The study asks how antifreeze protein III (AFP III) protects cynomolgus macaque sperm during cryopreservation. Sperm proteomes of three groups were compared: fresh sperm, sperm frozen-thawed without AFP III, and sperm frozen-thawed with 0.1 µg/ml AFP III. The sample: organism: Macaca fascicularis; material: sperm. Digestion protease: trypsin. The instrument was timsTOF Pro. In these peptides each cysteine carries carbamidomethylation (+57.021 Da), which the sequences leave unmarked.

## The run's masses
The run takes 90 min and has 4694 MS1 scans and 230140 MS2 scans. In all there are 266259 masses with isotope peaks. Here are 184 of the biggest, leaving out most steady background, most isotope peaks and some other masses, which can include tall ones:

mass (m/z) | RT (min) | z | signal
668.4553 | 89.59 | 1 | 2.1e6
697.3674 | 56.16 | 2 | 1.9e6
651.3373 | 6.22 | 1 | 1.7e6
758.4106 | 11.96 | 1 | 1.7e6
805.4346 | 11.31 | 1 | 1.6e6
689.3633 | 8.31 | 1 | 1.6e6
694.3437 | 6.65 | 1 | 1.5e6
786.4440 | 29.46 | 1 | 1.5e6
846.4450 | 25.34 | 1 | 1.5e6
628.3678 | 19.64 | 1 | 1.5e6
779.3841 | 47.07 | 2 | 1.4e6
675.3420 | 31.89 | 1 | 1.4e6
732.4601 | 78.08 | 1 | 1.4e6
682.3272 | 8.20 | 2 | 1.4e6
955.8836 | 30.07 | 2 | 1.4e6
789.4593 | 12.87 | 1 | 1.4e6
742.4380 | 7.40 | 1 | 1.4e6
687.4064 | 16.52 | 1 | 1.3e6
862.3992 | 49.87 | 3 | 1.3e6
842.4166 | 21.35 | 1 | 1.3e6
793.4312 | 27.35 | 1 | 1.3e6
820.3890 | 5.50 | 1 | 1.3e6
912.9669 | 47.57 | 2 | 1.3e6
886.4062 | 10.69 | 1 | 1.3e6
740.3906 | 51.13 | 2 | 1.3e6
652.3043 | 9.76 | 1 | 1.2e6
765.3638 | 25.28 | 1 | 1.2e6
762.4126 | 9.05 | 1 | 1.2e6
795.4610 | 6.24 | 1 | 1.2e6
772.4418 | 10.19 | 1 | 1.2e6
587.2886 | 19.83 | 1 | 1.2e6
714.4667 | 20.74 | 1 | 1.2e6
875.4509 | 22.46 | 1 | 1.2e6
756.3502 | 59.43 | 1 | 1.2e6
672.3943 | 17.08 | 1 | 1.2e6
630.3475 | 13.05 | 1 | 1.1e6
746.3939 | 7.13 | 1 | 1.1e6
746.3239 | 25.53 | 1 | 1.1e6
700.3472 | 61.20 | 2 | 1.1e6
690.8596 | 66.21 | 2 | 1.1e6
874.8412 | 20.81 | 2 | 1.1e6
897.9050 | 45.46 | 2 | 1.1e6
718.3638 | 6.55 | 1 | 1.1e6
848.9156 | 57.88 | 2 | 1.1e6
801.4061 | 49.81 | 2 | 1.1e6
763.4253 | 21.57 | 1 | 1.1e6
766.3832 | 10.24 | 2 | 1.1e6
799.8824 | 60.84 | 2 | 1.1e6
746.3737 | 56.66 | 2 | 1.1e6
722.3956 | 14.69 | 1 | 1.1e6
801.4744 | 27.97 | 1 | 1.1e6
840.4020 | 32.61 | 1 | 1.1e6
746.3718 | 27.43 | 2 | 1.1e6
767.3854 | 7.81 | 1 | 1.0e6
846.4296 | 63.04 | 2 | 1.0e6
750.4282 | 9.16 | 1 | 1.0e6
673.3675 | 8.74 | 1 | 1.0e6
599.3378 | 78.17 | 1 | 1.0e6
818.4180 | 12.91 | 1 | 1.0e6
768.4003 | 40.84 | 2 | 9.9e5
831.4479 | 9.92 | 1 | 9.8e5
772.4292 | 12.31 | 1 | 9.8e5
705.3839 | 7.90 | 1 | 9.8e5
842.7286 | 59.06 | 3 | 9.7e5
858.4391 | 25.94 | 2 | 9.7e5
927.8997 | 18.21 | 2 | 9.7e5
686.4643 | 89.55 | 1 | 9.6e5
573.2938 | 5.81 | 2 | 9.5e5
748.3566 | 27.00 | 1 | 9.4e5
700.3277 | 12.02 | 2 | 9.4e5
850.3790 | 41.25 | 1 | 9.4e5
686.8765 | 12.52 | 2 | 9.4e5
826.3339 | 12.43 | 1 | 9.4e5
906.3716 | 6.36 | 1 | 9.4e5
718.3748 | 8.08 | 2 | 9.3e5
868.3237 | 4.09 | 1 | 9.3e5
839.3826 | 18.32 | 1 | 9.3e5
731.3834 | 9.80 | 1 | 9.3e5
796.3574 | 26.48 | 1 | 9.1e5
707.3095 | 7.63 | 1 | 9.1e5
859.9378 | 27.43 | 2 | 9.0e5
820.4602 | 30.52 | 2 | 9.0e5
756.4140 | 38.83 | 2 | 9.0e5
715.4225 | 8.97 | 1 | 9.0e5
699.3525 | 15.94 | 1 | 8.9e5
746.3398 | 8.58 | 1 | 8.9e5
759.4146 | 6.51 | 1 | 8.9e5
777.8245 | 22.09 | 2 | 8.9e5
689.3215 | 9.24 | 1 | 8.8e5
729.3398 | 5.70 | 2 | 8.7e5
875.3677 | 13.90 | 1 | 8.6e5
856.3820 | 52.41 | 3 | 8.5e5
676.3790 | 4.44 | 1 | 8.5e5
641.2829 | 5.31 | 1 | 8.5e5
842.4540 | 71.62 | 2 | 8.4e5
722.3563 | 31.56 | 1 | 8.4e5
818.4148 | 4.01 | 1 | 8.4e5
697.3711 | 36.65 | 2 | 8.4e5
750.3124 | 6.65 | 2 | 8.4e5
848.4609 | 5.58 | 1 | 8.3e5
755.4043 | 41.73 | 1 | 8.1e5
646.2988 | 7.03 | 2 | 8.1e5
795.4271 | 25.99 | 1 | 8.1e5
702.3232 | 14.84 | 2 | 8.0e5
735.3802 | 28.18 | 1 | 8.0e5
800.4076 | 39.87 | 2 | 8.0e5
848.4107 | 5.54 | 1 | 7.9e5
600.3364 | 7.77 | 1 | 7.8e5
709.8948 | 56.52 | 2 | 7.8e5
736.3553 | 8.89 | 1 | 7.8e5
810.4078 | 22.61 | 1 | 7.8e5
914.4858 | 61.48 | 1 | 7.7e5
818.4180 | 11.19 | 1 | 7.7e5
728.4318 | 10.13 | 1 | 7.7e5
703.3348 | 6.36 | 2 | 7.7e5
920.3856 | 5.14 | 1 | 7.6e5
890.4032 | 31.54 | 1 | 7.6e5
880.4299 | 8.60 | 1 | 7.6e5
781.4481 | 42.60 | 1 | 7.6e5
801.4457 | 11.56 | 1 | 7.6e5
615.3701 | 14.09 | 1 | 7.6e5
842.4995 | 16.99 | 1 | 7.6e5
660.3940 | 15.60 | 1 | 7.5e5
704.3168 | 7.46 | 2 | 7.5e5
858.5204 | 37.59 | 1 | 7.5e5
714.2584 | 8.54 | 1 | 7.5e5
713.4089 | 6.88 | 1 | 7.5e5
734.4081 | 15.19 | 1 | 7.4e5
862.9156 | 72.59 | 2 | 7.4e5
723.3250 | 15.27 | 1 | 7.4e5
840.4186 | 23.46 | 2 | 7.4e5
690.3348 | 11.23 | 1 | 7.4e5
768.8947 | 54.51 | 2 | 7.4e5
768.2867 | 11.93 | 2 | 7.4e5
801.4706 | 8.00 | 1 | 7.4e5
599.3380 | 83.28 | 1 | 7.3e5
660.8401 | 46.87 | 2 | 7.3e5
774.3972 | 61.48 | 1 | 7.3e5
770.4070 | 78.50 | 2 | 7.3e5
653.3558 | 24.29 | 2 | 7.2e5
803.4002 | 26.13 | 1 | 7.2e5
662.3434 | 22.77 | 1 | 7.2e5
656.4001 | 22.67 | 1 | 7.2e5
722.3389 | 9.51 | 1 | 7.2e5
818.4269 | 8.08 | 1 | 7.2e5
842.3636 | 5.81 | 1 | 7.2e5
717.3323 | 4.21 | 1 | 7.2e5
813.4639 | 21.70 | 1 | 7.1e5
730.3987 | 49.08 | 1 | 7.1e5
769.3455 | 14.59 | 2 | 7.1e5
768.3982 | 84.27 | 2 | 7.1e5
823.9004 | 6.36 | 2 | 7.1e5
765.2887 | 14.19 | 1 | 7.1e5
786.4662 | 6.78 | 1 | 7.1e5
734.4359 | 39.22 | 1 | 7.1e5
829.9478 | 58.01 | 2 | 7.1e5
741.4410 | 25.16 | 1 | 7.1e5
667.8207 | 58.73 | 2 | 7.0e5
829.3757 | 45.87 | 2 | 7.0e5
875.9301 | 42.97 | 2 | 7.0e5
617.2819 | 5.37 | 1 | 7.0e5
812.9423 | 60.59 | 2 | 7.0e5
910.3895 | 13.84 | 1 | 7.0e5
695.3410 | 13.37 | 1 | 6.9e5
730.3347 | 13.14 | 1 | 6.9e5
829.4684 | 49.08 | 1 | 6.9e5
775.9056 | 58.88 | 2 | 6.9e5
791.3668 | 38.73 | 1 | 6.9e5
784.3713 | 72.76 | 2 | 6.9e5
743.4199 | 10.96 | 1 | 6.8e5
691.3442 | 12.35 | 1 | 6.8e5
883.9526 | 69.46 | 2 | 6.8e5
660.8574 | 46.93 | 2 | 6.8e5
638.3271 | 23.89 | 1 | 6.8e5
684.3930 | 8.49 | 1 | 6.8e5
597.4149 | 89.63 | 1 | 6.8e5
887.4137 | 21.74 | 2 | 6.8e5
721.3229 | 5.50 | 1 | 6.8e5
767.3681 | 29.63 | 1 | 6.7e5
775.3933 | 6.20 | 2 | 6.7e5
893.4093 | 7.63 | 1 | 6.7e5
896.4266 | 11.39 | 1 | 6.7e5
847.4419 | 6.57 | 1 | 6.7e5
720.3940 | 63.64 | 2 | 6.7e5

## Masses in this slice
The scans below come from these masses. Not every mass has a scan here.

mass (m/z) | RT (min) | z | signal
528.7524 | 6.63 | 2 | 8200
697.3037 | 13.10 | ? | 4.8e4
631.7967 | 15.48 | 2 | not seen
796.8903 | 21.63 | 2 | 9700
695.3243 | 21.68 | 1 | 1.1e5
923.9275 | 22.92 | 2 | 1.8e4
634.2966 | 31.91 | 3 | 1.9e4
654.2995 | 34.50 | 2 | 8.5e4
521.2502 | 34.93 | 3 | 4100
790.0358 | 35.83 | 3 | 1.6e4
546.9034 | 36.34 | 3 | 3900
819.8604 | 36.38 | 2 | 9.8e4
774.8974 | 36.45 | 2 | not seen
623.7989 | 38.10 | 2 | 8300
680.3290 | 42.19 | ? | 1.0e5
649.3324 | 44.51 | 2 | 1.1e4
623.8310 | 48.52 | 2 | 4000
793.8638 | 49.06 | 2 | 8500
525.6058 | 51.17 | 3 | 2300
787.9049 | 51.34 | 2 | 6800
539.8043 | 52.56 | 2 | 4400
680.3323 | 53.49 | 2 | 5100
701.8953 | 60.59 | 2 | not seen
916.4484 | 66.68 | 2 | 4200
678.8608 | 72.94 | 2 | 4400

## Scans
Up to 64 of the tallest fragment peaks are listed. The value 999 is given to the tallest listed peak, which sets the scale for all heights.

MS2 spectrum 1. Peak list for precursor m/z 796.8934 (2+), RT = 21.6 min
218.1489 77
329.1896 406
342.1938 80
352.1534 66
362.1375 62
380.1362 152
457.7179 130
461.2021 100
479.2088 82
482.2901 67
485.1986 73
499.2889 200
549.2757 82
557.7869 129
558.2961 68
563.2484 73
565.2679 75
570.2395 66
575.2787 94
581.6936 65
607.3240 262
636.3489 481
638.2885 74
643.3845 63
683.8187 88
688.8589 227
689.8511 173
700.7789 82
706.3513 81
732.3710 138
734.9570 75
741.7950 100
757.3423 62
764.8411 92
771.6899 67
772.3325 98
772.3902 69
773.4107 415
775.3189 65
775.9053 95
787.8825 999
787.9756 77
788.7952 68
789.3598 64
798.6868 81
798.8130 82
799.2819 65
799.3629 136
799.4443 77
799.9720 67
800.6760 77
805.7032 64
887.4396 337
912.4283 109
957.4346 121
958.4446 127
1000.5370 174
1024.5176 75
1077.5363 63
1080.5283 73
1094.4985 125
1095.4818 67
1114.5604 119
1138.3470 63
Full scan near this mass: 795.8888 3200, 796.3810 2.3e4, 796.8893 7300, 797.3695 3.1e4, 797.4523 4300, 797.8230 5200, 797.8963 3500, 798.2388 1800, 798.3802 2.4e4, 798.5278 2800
Fragment ions:
y3: 329.1896
y5: 499.2889
y6: 636.3489
y7: 773.4107
y8: 887.4396
y9: 1000.5370
y10: 1114.5604
y10++: 557.7869
y11++: 607.3240
y12++: 688.8589
y13++: 732.3710
b3: 380.1362
b4: 479.2088
b8: 957.4346
b9: 1094.4985
y10-NH3++: 549.2757
b3-H2O: 362.1375
b4-H2O: 461.2021
a3: 352.1534
parent-H2O++: 787.8825
b8 iso1: 958.4446
Putative peptide: ESYVNLNHHGLGPR
Posterior probability: 99%

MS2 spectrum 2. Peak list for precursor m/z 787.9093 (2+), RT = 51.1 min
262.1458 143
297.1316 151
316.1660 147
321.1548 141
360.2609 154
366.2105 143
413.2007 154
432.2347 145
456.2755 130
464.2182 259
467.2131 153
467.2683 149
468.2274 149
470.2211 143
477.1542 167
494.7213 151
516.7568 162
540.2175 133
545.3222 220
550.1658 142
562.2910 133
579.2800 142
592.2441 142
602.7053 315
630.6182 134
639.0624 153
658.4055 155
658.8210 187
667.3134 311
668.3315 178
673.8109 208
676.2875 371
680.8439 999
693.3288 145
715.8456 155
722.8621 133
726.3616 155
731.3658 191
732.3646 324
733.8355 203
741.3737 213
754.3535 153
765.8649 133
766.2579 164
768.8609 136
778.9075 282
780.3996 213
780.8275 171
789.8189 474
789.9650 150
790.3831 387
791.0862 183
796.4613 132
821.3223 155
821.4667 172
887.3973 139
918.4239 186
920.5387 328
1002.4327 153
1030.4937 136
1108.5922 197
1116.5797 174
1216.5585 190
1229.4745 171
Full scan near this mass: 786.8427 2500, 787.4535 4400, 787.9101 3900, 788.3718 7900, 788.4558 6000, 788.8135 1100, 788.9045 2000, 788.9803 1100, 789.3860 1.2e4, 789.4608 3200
Fragment ions:
y5: 545.3222
y6: 658.4055
y7: 821.4667
y8: 920.5387
y10: 1108.5922
y12++: 680.8439
y13++: 731.3658
b4: 467.2131
b7: 754.3535
b9: 1030.4937
b11: 1216.5585
y4-H2O: 456.2755
y13-NH3++: 722.8621
parent-H2O++: 778.9075
Putative peptide: ITHDGMVYLADVLK
Posterior probability: 99%

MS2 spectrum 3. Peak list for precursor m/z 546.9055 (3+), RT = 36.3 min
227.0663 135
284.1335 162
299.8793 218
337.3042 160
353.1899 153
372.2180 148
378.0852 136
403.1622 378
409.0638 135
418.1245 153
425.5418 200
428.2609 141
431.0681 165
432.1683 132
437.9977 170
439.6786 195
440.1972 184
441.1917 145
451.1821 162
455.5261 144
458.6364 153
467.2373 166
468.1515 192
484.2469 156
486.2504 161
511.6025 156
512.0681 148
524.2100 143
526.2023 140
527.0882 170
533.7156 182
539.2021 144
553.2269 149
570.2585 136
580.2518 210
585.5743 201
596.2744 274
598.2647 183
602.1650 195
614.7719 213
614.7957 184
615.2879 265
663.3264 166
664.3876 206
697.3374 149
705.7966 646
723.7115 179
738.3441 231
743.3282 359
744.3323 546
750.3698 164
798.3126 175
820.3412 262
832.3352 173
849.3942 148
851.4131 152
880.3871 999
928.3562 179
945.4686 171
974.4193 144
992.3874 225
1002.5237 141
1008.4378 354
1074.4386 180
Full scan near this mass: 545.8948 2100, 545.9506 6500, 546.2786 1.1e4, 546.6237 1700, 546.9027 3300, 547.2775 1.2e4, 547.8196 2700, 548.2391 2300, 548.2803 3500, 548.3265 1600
Fragment ions:
y5: 743.3282
y6: 880.3871
y7: 1008.4378
y10++: 705.7966
y3-H2O: 467.2373
y4-H2O: 596.2744
Putative peptide: DISEWQHEEFYR
Posterior probability: 90%

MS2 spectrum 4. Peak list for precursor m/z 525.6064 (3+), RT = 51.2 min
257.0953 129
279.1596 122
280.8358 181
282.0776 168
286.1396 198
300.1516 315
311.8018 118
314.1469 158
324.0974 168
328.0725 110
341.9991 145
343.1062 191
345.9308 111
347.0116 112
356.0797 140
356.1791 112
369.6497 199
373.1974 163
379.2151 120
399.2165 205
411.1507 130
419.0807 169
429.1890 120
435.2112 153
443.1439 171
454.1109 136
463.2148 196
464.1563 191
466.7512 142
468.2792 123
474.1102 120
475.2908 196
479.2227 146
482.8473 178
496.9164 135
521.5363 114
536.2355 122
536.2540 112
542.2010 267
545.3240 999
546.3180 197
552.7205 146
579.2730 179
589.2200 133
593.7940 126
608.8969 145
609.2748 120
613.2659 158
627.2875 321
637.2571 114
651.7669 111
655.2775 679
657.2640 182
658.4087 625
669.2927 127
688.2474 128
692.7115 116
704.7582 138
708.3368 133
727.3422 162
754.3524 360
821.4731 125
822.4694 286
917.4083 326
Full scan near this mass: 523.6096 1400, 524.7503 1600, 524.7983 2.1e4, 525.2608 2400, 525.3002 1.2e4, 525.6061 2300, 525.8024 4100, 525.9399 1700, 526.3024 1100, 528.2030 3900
The same neutral mass as scan 2, at another charge and at about the same time. Recurring here: that scan's b7, y5, y6 and y7.
Fragment ions:
y5: 545.3240
y6: 658.4087
y7: 821.4731
b6: 655.2775
b7: 754.3524
b8: 917.4083
a6: 627.2875
internal ADV: 286.1396
internal LAD: 300.1516
internal YLAD: 463.2148
Putative peptide: ITHDGMVYLADVLK
Posterior probability: 90%

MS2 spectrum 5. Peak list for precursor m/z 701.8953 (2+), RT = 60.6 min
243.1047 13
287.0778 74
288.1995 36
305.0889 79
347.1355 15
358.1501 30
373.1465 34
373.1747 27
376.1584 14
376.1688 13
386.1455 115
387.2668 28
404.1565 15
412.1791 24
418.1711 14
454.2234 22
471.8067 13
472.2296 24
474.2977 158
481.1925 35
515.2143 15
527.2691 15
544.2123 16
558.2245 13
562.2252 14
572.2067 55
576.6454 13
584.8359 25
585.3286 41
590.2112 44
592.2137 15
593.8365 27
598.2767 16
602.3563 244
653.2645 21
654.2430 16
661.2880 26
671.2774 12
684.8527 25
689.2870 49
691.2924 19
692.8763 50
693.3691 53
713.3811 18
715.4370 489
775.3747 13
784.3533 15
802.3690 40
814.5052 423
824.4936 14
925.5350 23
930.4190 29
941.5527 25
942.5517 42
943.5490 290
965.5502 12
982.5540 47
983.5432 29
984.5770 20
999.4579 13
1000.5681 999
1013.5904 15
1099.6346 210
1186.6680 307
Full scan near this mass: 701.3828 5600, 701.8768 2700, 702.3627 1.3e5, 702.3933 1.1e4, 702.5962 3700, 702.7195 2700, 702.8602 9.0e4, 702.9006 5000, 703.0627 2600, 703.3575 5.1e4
Fragment ions:
y2: 288.1995
y3: 387.2668
y4: 474.2977
y5: 602.3563
y6: 715.4370
y7: 814.5052
y8: 943.5490
y9: 1000.5681
y10: 1099.6346
y11: 1186.6680
y11++: 593.8365
y5-NH3: 585.3286
y8-H2O: 925.5350
y9-H2O: 982.5540
y9-NH3: 983.5432
y11-H2O++: 584.8359
Putative peptide: GRSVGEVLQSVLR as its M+3 isotope
Posterior probability: 90%

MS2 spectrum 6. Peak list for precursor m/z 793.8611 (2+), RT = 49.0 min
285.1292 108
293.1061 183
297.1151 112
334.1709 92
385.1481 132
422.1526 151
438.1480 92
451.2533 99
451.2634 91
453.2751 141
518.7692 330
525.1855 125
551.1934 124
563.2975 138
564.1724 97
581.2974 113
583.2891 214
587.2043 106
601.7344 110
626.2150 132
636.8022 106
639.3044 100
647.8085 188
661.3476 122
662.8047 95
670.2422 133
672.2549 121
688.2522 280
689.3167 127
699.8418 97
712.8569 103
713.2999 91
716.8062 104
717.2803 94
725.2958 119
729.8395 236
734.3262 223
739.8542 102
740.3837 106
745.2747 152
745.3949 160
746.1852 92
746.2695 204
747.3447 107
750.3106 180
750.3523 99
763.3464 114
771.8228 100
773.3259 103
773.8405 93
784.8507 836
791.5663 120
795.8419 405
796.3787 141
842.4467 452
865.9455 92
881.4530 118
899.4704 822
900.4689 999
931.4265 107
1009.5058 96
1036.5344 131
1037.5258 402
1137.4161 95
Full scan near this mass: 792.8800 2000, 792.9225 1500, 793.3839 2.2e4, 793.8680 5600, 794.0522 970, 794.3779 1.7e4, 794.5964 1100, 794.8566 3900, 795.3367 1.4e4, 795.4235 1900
Fragment ions:
y3: 451.2634
y5: 745.3949
y6: 842.4467
y7: 899.4704
y8: 1036.5344
y8++: 518.7692
y9++: 583.2891
y10++: 647.8085
b3: 422.1526
b4: 551.1934
b5: 688.2522
b6: 745.2747
y4-NH3: 581.2974
b5-H2O: 670.2422
a6: 717.2803
parent-H2O++: 784.8507
Putative peptide: EYEEHGPFFLYR
Posterior probability: 99%

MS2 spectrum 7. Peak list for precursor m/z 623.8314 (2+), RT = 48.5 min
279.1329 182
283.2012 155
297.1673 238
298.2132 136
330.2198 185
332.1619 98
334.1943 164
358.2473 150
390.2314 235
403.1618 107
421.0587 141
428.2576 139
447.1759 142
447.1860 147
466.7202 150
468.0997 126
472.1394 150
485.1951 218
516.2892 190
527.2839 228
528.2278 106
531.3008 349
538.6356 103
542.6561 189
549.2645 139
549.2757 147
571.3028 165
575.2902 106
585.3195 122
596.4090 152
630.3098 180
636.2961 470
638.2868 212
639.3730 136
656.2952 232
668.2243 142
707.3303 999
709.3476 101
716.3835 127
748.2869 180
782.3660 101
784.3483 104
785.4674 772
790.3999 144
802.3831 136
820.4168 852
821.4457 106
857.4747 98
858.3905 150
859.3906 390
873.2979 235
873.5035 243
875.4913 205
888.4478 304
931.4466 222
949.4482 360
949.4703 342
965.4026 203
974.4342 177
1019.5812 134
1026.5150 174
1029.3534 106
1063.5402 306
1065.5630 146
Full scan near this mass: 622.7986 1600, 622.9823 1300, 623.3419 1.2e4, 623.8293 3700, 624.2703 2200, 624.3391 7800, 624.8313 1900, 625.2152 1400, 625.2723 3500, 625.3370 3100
Fragment ions:
y4: 549.2757
y5: 636.2961
y6: 707.3303
y7: 820.4168
y8: 949.4703
b3: 298.2132
y8-H2O: 931.4466
y8-NH3++: 466.7202
internal CLE: 403.1618
Putative peptide: ALLEIASCLEK
Posterior probability: 99%

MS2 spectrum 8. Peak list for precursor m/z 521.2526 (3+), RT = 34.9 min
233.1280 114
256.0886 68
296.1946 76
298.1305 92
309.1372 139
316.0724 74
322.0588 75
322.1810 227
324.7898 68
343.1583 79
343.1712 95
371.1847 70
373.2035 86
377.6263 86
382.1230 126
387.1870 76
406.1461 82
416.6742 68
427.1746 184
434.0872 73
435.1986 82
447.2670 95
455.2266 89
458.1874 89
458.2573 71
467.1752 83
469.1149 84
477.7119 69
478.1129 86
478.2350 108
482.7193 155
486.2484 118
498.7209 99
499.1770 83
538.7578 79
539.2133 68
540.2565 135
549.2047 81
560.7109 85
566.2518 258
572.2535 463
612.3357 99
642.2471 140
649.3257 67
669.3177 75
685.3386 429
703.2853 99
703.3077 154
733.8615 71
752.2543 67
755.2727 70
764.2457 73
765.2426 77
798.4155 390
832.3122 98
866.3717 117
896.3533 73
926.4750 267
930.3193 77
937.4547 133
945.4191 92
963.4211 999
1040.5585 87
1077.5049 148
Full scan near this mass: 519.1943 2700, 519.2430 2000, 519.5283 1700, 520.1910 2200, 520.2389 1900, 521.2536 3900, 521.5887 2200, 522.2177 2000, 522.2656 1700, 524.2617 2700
Fragment ions:
y2: 322.1810
y4: 566.2518
y5: 703.3077
y6: 866.3717
y7: 963.4211
y8++: 538.7578
b4: 387.1870
b5: 486.2484
y5-H2O++: 343.1583
y7-H2O: 945.4191
a5: 458.2573
internal PYHED: 642.2471
Putative peptide: LGDTVIPYHEDFR
Posterior probability: 99%

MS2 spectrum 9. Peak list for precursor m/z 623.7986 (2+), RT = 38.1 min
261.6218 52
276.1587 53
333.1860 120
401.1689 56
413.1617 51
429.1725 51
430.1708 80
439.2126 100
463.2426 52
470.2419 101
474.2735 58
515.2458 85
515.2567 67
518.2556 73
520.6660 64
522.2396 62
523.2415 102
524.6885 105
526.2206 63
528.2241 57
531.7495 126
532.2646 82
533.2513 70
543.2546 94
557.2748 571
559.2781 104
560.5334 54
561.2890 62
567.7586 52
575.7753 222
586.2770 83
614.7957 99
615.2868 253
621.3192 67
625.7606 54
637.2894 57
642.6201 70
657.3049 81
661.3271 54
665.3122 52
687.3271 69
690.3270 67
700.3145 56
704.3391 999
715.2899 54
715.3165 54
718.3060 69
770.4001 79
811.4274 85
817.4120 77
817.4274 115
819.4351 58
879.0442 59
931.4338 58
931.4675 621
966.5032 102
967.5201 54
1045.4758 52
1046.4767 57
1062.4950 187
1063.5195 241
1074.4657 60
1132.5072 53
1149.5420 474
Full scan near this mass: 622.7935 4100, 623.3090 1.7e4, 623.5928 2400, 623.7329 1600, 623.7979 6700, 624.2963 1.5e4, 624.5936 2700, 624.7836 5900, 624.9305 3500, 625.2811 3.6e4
Fragment ions:
y3: 333.1860
y4: 470.2419
y5: 557.2748
y6: 704.3391
y7: 817.4274
y8: 931.4675
y9: 1062.4950
y9++: 531.7495
y10: 1149.5420
b4: 430.1708
b5: 543.2546
b6: 690.3270
y6-NH3: 687.3271
y9-NH3: 1045.4758
y9-NH3++: 523.2415
y10-NH3: 1132.5072
b5-NH3: 526.2206
b10-NH3++: 528.2241
a5: 515.2567
parent-H2O++: 614.7957
parent-NH3++: 615.2868
y9-NH3 iso1: 1046.4767
Putative peptide: PSMNLFSHGTR
Posterior probability: 99%

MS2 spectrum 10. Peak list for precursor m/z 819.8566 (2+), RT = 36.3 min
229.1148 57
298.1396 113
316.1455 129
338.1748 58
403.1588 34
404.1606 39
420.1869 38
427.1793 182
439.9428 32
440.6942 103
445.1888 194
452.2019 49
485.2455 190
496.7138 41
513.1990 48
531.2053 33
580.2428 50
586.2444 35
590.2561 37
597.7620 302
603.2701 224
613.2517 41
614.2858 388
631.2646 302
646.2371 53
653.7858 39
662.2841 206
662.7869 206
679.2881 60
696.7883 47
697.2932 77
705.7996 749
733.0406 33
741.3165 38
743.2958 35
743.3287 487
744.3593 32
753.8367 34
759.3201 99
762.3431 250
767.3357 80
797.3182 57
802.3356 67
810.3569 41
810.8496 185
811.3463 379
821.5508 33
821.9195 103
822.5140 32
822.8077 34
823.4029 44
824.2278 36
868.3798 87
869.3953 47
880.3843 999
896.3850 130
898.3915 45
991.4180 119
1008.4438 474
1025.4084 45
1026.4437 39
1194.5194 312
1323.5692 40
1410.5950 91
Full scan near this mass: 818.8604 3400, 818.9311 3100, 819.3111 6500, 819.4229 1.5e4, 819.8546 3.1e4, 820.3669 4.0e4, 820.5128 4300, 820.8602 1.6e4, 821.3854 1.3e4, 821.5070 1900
Same neutral mass as scan 3, at another charge and at about the same time. The peaks in common include that scan's y5, y6, y7 and y10++.
Fragment ions:
y2: 338.1748
y3: 485.2455
y4: 614.2858
y5: 743.3287
y6: 880.3843
y6++: 440.6942
y7: 1008.4438
y8: 1194.5194
y8++: 597.7620
y9: 1323.5692
y9++: 662.2841
y10: 1410.5950
y10++: 705.7996
y11++: 762.3431
b2: 229.1148
b3: 316.1455
b4: 445.1888
b5: 631.2646
b6: 759.3201
b7: 896.3850
y7-NH3: 991.4180
y10-H2O++: 696.7883
y10-NH3++: 697.2932
b3-H2O: 298.1396
b4-H2O: 427.1793
b5-H2O: 613.2517
b6-H2O: 741.3165
a5: 603.2701
a7: 868.3798
parent-H2O++: 810.8496
parent-NH3++: 811.3463
internal SEW: 403.1588
internal WQH: 452.2019
y9++ iso1: 662.7869
Putative peptide: DISEWQHEEFYR
Posterior probability: 99%

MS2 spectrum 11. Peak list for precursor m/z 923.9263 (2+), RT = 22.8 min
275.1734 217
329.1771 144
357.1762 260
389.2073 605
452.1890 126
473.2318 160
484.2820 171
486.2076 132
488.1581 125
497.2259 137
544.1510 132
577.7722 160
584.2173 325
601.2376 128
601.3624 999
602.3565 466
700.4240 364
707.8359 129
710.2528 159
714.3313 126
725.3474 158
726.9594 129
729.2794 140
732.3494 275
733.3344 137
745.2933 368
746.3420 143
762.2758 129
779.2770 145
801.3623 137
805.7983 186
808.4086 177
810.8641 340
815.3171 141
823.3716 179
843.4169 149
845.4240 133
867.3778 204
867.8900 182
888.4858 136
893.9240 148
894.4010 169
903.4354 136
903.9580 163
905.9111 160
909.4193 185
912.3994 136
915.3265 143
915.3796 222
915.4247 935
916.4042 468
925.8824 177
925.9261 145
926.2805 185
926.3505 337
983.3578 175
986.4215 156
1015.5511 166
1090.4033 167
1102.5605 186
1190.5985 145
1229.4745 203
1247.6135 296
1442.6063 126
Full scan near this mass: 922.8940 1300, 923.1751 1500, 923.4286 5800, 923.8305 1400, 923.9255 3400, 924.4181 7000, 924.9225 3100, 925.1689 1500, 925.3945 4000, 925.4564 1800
Fragment ions:
y3: 275.1734
y4: 389.2073
y6: 601.3624
y7: 700.4240
y10: 1015.5511
y11: 1102.5605
y17++: 867.3778
b3: 357.1762
b4: 486.2076
b5: 601.2376
b7: 745.2933
b10: 1090.4033
y16-H2O++: 801.3623
b5-NH3: 584.2173
b8-NH3: 815.3171
b12-NH3: 1229.4745
a3: 329.1771
parent-NH3++: 915.4247
internal NEED: 488.1581
Putative peptide: INEEDGSSEEGVVINAGK
Posterior probability: 99%

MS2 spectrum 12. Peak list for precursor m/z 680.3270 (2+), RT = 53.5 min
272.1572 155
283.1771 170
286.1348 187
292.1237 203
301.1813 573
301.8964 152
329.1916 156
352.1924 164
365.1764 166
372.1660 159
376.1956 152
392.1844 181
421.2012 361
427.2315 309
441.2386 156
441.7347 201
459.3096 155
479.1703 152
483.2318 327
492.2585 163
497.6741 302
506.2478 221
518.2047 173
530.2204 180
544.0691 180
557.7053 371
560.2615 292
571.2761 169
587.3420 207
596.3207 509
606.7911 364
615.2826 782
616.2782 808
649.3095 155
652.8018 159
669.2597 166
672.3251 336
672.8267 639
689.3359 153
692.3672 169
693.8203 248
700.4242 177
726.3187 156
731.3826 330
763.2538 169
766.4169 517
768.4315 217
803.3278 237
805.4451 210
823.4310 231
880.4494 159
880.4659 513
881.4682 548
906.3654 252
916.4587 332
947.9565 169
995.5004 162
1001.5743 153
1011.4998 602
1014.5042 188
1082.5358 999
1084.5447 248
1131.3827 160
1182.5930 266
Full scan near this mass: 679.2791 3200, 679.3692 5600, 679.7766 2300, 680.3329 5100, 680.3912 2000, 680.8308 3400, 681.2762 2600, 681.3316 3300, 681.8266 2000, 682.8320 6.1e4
Fragment ions:
b3: 352.1924
b4: 483.2318
b5: 596.3207
b7: 766.4169
b8: 823.4310
b9: 880.4659
b10: 1011.4998
b10++: 506.2478
b11: 1082.5358
b9 iso1: 881.4682
Putative peptide: TLHMIGLGGMAVC
Posterior probability: 99%

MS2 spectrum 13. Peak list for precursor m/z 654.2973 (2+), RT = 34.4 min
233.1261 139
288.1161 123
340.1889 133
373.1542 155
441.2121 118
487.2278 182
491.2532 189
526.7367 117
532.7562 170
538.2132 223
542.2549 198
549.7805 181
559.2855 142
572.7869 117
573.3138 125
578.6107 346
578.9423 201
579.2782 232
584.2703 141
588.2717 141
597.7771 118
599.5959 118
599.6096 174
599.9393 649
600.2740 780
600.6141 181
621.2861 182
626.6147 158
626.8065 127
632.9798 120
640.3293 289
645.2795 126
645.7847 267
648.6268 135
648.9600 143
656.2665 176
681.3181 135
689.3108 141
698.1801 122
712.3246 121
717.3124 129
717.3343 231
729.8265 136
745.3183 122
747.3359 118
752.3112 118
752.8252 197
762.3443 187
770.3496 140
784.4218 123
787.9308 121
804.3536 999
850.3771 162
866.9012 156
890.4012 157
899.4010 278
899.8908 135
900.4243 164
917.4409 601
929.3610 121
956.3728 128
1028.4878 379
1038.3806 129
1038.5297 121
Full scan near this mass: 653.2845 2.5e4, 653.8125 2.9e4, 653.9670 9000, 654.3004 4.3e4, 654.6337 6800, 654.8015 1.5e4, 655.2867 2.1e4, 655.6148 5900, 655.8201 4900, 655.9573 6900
Fragment ions:
y3: 441.2121
y4: 588.2717
y5: 717.3343
y6: 804.3536
y7: 917.4409
y8++: 532.7562
y7-NH3: 900.4243
b3-H2O: 373.1542
parent-NH3++: 645.7847
Putative peptide: ENFISEFEHR
Posterior probability: 99%

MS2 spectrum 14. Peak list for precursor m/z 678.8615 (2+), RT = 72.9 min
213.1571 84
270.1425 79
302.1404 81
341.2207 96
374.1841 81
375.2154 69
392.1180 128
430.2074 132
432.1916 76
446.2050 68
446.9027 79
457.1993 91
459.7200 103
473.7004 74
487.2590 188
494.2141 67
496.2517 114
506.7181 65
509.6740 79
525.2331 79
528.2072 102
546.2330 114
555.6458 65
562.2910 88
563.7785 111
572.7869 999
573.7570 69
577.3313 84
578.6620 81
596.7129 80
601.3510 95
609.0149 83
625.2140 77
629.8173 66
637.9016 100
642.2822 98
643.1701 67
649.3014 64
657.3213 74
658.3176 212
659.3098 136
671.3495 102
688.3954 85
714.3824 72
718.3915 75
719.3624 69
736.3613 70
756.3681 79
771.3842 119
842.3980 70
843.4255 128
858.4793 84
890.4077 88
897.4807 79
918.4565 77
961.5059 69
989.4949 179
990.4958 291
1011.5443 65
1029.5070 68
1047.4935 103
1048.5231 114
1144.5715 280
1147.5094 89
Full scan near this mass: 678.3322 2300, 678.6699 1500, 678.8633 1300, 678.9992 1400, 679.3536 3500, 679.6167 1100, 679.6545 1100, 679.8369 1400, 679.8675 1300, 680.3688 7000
Fragment ions:
y3: 374.1841
y4: 487.2590
y6: 714.3824
y7: 843.4255
y8: 990.4958
y9: 1047.4935
y10: 1144.5715
y10++: 572.7869
b2: 213.1571
y9-H2O: 1029.5070
y10-H2O++: 563.7785
Putative peptide: VLPGFENILFAH
Posterior probability: 99%

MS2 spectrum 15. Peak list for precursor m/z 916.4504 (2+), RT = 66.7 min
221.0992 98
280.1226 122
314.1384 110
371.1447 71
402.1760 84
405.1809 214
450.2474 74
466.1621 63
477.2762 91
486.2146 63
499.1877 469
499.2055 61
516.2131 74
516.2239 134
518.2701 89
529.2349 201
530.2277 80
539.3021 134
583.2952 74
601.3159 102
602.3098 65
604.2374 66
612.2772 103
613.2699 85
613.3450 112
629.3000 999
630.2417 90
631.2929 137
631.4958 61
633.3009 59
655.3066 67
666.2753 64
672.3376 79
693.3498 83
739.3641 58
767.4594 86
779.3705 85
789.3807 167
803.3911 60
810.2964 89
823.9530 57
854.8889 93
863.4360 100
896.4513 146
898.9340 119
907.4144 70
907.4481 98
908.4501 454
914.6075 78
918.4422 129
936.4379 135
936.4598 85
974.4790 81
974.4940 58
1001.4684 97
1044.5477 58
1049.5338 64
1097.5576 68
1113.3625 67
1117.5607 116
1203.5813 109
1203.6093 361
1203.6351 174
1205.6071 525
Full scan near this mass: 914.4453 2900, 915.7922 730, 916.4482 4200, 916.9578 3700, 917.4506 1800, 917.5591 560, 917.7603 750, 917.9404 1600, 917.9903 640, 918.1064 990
Fragment ions:
y5: 539.3021
y7: 789.3807
y8: 936.4598
y9: 1049.5338
y11: 1203.6093
y11++: 602.3098
b4: 516.2239
b5: 629.3000
b8: 896.4513
y8-H2O: 918.4422
b3-NH3: 371.1447
b4-NH3: 499.2055
b5-NH3: 612.2772
b15-NH3++: 863.4360
parent-H2O++: 907.4481
internal CQL: 402.1760
Putative peptide: QVCQLPGLFSYAQHIA
Posterior probability: 80%
Next best: none of these [20%]

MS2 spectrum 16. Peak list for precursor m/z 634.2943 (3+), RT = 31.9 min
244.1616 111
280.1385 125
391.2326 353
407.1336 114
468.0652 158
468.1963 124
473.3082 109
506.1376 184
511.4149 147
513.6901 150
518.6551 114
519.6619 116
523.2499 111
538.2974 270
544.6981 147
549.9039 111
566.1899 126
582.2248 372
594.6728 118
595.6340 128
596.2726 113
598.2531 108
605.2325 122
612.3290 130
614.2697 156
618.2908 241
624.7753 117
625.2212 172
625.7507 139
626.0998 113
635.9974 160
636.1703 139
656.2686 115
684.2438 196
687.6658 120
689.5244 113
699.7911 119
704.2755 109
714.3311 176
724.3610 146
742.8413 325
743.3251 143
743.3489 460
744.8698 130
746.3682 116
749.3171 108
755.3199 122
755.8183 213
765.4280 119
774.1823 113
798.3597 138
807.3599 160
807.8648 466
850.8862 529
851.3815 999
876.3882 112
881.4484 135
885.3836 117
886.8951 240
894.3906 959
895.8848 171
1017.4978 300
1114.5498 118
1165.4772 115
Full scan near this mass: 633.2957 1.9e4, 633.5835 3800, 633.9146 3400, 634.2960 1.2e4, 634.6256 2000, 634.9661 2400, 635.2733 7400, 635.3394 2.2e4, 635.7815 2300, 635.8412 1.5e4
Fragment ions:
y3: 391.2326
y4: 538.2974
y6: 765.4280
y8: 1017.4978
y12++: 714.3311
y13++: 742.8413
y14++: 807.3599
y16++: 894.3906
b8: 755.3199
b14++: 755.8183
y14-H2O++: 798.3597
y16-H2O++: 885.3836
y13++ iso1: 743.3489
Putative peptide: LSSEGGSHEHDINFLMK
Posterior probability: 99%

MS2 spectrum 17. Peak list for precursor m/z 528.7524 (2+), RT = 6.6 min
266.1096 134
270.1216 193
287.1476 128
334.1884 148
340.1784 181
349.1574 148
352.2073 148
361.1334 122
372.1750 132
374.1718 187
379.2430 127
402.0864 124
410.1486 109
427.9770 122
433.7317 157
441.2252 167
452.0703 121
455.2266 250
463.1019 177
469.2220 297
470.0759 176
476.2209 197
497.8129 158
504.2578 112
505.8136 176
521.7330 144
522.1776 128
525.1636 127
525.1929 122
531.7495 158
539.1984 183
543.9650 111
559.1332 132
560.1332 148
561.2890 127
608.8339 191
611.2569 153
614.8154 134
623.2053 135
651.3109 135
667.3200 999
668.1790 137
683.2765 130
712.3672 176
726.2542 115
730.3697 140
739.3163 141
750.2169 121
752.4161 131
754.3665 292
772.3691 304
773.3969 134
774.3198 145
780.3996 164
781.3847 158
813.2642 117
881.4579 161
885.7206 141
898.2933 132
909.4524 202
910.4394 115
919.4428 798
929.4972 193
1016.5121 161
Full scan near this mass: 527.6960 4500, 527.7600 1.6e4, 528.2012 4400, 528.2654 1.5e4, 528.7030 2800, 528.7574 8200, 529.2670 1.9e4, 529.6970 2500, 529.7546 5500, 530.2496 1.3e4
Fragment ions:
y6: 772.3691
y7: 919.4428
b3: 441.2252
b5: 667.3200
b6: 780.3996
b7: 909.4524
b7++: 455.2266
y3-H2O: 372.1750
y6-H2O: 754.3665
internal PELE: 469.2220
Putative peptide: HFRPELEE
Posterior probability: 98%

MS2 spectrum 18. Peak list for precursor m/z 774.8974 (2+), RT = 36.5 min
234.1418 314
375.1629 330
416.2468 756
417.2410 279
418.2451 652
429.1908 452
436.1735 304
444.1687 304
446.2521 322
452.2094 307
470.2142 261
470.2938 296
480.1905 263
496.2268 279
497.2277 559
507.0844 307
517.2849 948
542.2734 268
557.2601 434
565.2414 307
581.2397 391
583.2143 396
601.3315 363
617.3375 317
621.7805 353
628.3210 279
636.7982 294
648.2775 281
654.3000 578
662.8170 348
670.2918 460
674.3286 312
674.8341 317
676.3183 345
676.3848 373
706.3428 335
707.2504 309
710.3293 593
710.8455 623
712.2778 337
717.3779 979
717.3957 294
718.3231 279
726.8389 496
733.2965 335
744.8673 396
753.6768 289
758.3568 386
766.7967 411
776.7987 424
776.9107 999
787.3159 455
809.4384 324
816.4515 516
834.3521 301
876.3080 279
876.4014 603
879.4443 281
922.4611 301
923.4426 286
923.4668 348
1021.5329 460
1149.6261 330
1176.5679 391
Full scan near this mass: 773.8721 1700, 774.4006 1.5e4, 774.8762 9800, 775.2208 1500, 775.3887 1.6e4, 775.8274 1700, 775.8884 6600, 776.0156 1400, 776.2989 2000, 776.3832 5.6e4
Fragment ions: no assignments
Putative peptide: none found

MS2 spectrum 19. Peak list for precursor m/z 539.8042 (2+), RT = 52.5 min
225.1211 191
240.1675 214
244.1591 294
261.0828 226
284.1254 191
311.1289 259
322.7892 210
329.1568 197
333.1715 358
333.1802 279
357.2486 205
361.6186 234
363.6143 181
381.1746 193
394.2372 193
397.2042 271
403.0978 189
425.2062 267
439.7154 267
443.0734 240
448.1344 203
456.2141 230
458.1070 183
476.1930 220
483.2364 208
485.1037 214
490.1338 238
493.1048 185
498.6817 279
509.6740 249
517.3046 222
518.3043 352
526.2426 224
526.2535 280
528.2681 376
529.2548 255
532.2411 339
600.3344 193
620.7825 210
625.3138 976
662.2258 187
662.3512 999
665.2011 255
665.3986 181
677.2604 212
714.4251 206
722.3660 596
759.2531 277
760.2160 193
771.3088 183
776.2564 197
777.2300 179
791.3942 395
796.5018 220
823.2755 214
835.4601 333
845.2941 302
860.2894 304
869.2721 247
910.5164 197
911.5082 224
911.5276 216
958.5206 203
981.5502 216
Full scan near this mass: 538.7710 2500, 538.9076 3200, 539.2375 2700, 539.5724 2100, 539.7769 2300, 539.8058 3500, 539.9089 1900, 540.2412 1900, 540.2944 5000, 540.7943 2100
Fragment ions:
y2: 244.1591
y3: 357.2486
y8: 910.5164
y9: 981.5502
b3: 284.1254
b4: 397.2042
b5: 526.2535
b6: 625.3138
b7: 722.3660
b8: 835.4601
y8 iso1: 911.5276
Putative peptide: PADLEVPIPK
Posterior probability: 99%

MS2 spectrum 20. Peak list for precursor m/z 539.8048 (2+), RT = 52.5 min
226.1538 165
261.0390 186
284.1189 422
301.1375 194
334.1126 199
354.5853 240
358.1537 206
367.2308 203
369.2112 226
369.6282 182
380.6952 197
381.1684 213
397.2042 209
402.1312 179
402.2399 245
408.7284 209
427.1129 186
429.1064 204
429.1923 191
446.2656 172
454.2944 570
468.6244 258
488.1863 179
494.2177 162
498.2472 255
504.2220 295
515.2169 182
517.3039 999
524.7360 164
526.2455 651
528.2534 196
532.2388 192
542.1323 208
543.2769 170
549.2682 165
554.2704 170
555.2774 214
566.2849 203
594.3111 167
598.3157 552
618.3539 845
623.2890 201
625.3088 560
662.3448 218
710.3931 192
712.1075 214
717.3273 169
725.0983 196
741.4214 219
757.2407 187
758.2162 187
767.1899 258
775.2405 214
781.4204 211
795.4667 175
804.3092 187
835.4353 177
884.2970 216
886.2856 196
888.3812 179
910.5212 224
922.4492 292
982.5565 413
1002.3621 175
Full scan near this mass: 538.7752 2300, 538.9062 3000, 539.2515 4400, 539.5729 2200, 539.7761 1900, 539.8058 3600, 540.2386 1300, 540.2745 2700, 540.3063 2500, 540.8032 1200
Same precursor as scan 19 and at about the same time. The peaks in common include scan 19's b3, b4, b5, b6 and y8.
Fragment ions:
y4: 454.2944
y8: 910.5212
b3: 284.1189
b4: 397.2042
b5: 526.2455
b6: 625.3088
b8: 835.4353
y2-H2O: 226.1538
a4: 369.2112
a5: 498.2472
Putative peptide: PADLEVPIPK
Posterior probability: 98%

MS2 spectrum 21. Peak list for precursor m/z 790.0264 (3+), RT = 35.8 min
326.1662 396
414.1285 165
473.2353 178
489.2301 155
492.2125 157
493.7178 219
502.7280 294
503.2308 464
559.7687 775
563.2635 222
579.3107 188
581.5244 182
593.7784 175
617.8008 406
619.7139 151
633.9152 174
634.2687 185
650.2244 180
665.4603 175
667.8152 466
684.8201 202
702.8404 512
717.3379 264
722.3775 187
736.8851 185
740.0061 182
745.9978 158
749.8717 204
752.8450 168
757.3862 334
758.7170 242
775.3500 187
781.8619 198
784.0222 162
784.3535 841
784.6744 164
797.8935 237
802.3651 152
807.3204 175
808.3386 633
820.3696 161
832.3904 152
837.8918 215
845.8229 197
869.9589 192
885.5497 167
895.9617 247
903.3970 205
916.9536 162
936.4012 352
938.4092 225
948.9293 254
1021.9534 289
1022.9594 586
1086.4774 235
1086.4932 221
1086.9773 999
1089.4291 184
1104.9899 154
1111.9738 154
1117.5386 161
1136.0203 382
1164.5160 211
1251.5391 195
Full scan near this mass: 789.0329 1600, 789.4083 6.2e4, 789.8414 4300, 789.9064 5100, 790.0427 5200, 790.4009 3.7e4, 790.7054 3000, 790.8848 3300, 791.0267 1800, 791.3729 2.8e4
Fragment ions:
y5: 563.2635
y7: 808.3386
y8: 936.4012
y10: 1164.5160
y11: 1251.5391
y17++: 1021.9534
y18++: 1086.4932
y19++: 1136.0203
b3: 326.1662
b4: 473.2353
b8++: 502.7280
b9: 1117.5386
b14++: 837.8918
b15++: 903.3970
b8-H2O++: 493.7178
b10-H2O++: 593.7784
parent-H2O+++: 784.0222
parent-NH3+++: 784.3535
Putative peptide: PVEFQEHHLSEVQNMASEEK
Posterior probability: 99%

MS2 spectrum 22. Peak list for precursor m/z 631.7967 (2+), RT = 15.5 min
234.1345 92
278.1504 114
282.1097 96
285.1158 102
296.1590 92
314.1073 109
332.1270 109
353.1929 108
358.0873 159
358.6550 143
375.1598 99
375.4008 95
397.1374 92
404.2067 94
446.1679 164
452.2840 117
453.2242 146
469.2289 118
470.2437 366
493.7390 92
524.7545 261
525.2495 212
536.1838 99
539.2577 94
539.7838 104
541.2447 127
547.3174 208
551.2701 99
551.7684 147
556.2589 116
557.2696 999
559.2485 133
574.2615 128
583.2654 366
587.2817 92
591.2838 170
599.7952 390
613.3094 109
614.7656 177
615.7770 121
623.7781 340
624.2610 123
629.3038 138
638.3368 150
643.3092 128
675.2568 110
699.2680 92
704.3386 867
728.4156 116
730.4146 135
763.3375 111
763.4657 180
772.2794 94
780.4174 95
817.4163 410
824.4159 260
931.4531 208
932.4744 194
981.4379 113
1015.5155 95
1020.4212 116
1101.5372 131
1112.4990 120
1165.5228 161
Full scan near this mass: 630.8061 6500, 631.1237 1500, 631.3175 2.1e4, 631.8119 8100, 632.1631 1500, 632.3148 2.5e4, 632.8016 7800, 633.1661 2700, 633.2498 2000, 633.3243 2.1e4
Compared with scan 9, this peptide measures about 16.00 Da heavier. Recurring here: scan 9's y4, y5, y6, y7 and y8. Moved by the same mass: scan 9's b4 to 446.1679, b5 to 559.2485, y10 to 1165.5228.
Fragment ions:
y4: 470.2437
y5: 557.2696
y6: 704.3386
y7: 817.4163
y8: 931.4531
y10: 1165.5228
y10++: 583.2654
b3: 332.1270
b4: 446.1679
b5: 559.2485
y4-NH3: 453.2242
y5-H2O: 539.2577
y10-CH4SO: 1101.5372
y10-CH4SO++: 551.2701
y10-H2O++: 574.2615
b3-H2O: 314.1073
b5-H2O: 541.2447
parent-CH4SO++: 599.7952
Putative peptide: PSM[Oxidation]NLFSHGTR
Posterior probability: 99%

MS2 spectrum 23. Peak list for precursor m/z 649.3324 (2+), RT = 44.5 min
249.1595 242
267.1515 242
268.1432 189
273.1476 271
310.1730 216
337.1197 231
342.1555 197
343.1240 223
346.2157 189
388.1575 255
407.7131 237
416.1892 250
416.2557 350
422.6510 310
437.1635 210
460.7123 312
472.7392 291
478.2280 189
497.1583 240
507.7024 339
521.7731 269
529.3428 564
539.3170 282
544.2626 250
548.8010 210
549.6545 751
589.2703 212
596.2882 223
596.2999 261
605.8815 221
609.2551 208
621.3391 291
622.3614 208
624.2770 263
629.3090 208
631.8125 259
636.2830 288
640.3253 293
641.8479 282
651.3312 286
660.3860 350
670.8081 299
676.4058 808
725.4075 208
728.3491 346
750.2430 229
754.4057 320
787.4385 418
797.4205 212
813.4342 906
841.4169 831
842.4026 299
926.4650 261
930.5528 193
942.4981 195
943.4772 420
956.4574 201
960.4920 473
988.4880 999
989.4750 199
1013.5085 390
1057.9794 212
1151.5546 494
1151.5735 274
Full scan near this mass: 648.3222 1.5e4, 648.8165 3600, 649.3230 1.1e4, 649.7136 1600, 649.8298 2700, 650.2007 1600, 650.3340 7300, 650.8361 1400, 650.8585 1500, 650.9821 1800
Fragment ions:
y2: 310.1730
y6: 754.4057
y8++: 548.8010
b3: 388.1575
b4: 544.2626
b6: 728.3491
b7: 841.4169
b8: 988.4880
b9: 1151.5546
b5-NH3: 624.2770
a7: 813.4342
a8: 960.4920
parent-H2O++: 640.3253
Putative peptide: NSWRPSLFYK
Posterior probability: 99%

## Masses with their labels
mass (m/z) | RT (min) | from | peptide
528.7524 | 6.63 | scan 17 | HFRPELEE
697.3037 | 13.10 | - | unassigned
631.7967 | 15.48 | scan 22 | PSM[Oxidation]NLFSHGTR
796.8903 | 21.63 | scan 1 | ESYVNLNHHGLGPR
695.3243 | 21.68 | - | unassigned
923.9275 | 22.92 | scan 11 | INEEDGSSEEGVVINAGK
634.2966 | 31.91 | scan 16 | LSSEGGSHEHDINFLMK
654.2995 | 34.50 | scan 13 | ENFISEFEHR
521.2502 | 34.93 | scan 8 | LGDTVIPYHEDFR
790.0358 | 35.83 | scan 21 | PVEFQEHHLSEVQNMASEEK
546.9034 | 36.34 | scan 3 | DISEWQHEEFYR
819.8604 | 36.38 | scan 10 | DISEWQHEEFYR
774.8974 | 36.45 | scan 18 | unassigned
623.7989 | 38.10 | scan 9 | PSMNLFSHGTR
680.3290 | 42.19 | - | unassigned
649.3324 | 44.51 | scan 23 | NSWRPSLFYK
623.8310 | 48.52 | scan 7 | ALLEIASCLEK
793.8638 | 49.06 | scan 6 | EYEEHGPFFLYR
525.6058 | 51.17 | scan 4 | ITHDGMVYLADVLK
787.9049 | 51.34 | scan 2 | ITHDGMVYLADVLK
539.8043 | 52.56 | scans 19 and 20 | PADLEVPIPK
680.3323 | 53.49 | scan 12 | TLHMIGLGGMAVC
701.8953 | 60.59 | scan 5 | GRSVGEVLQSVLR as its M+3 isotope
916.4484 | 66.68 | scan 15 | QVCQLPGLFSYAQHIA (uncertain)
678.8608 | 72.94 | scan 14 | VLPGFENILFAH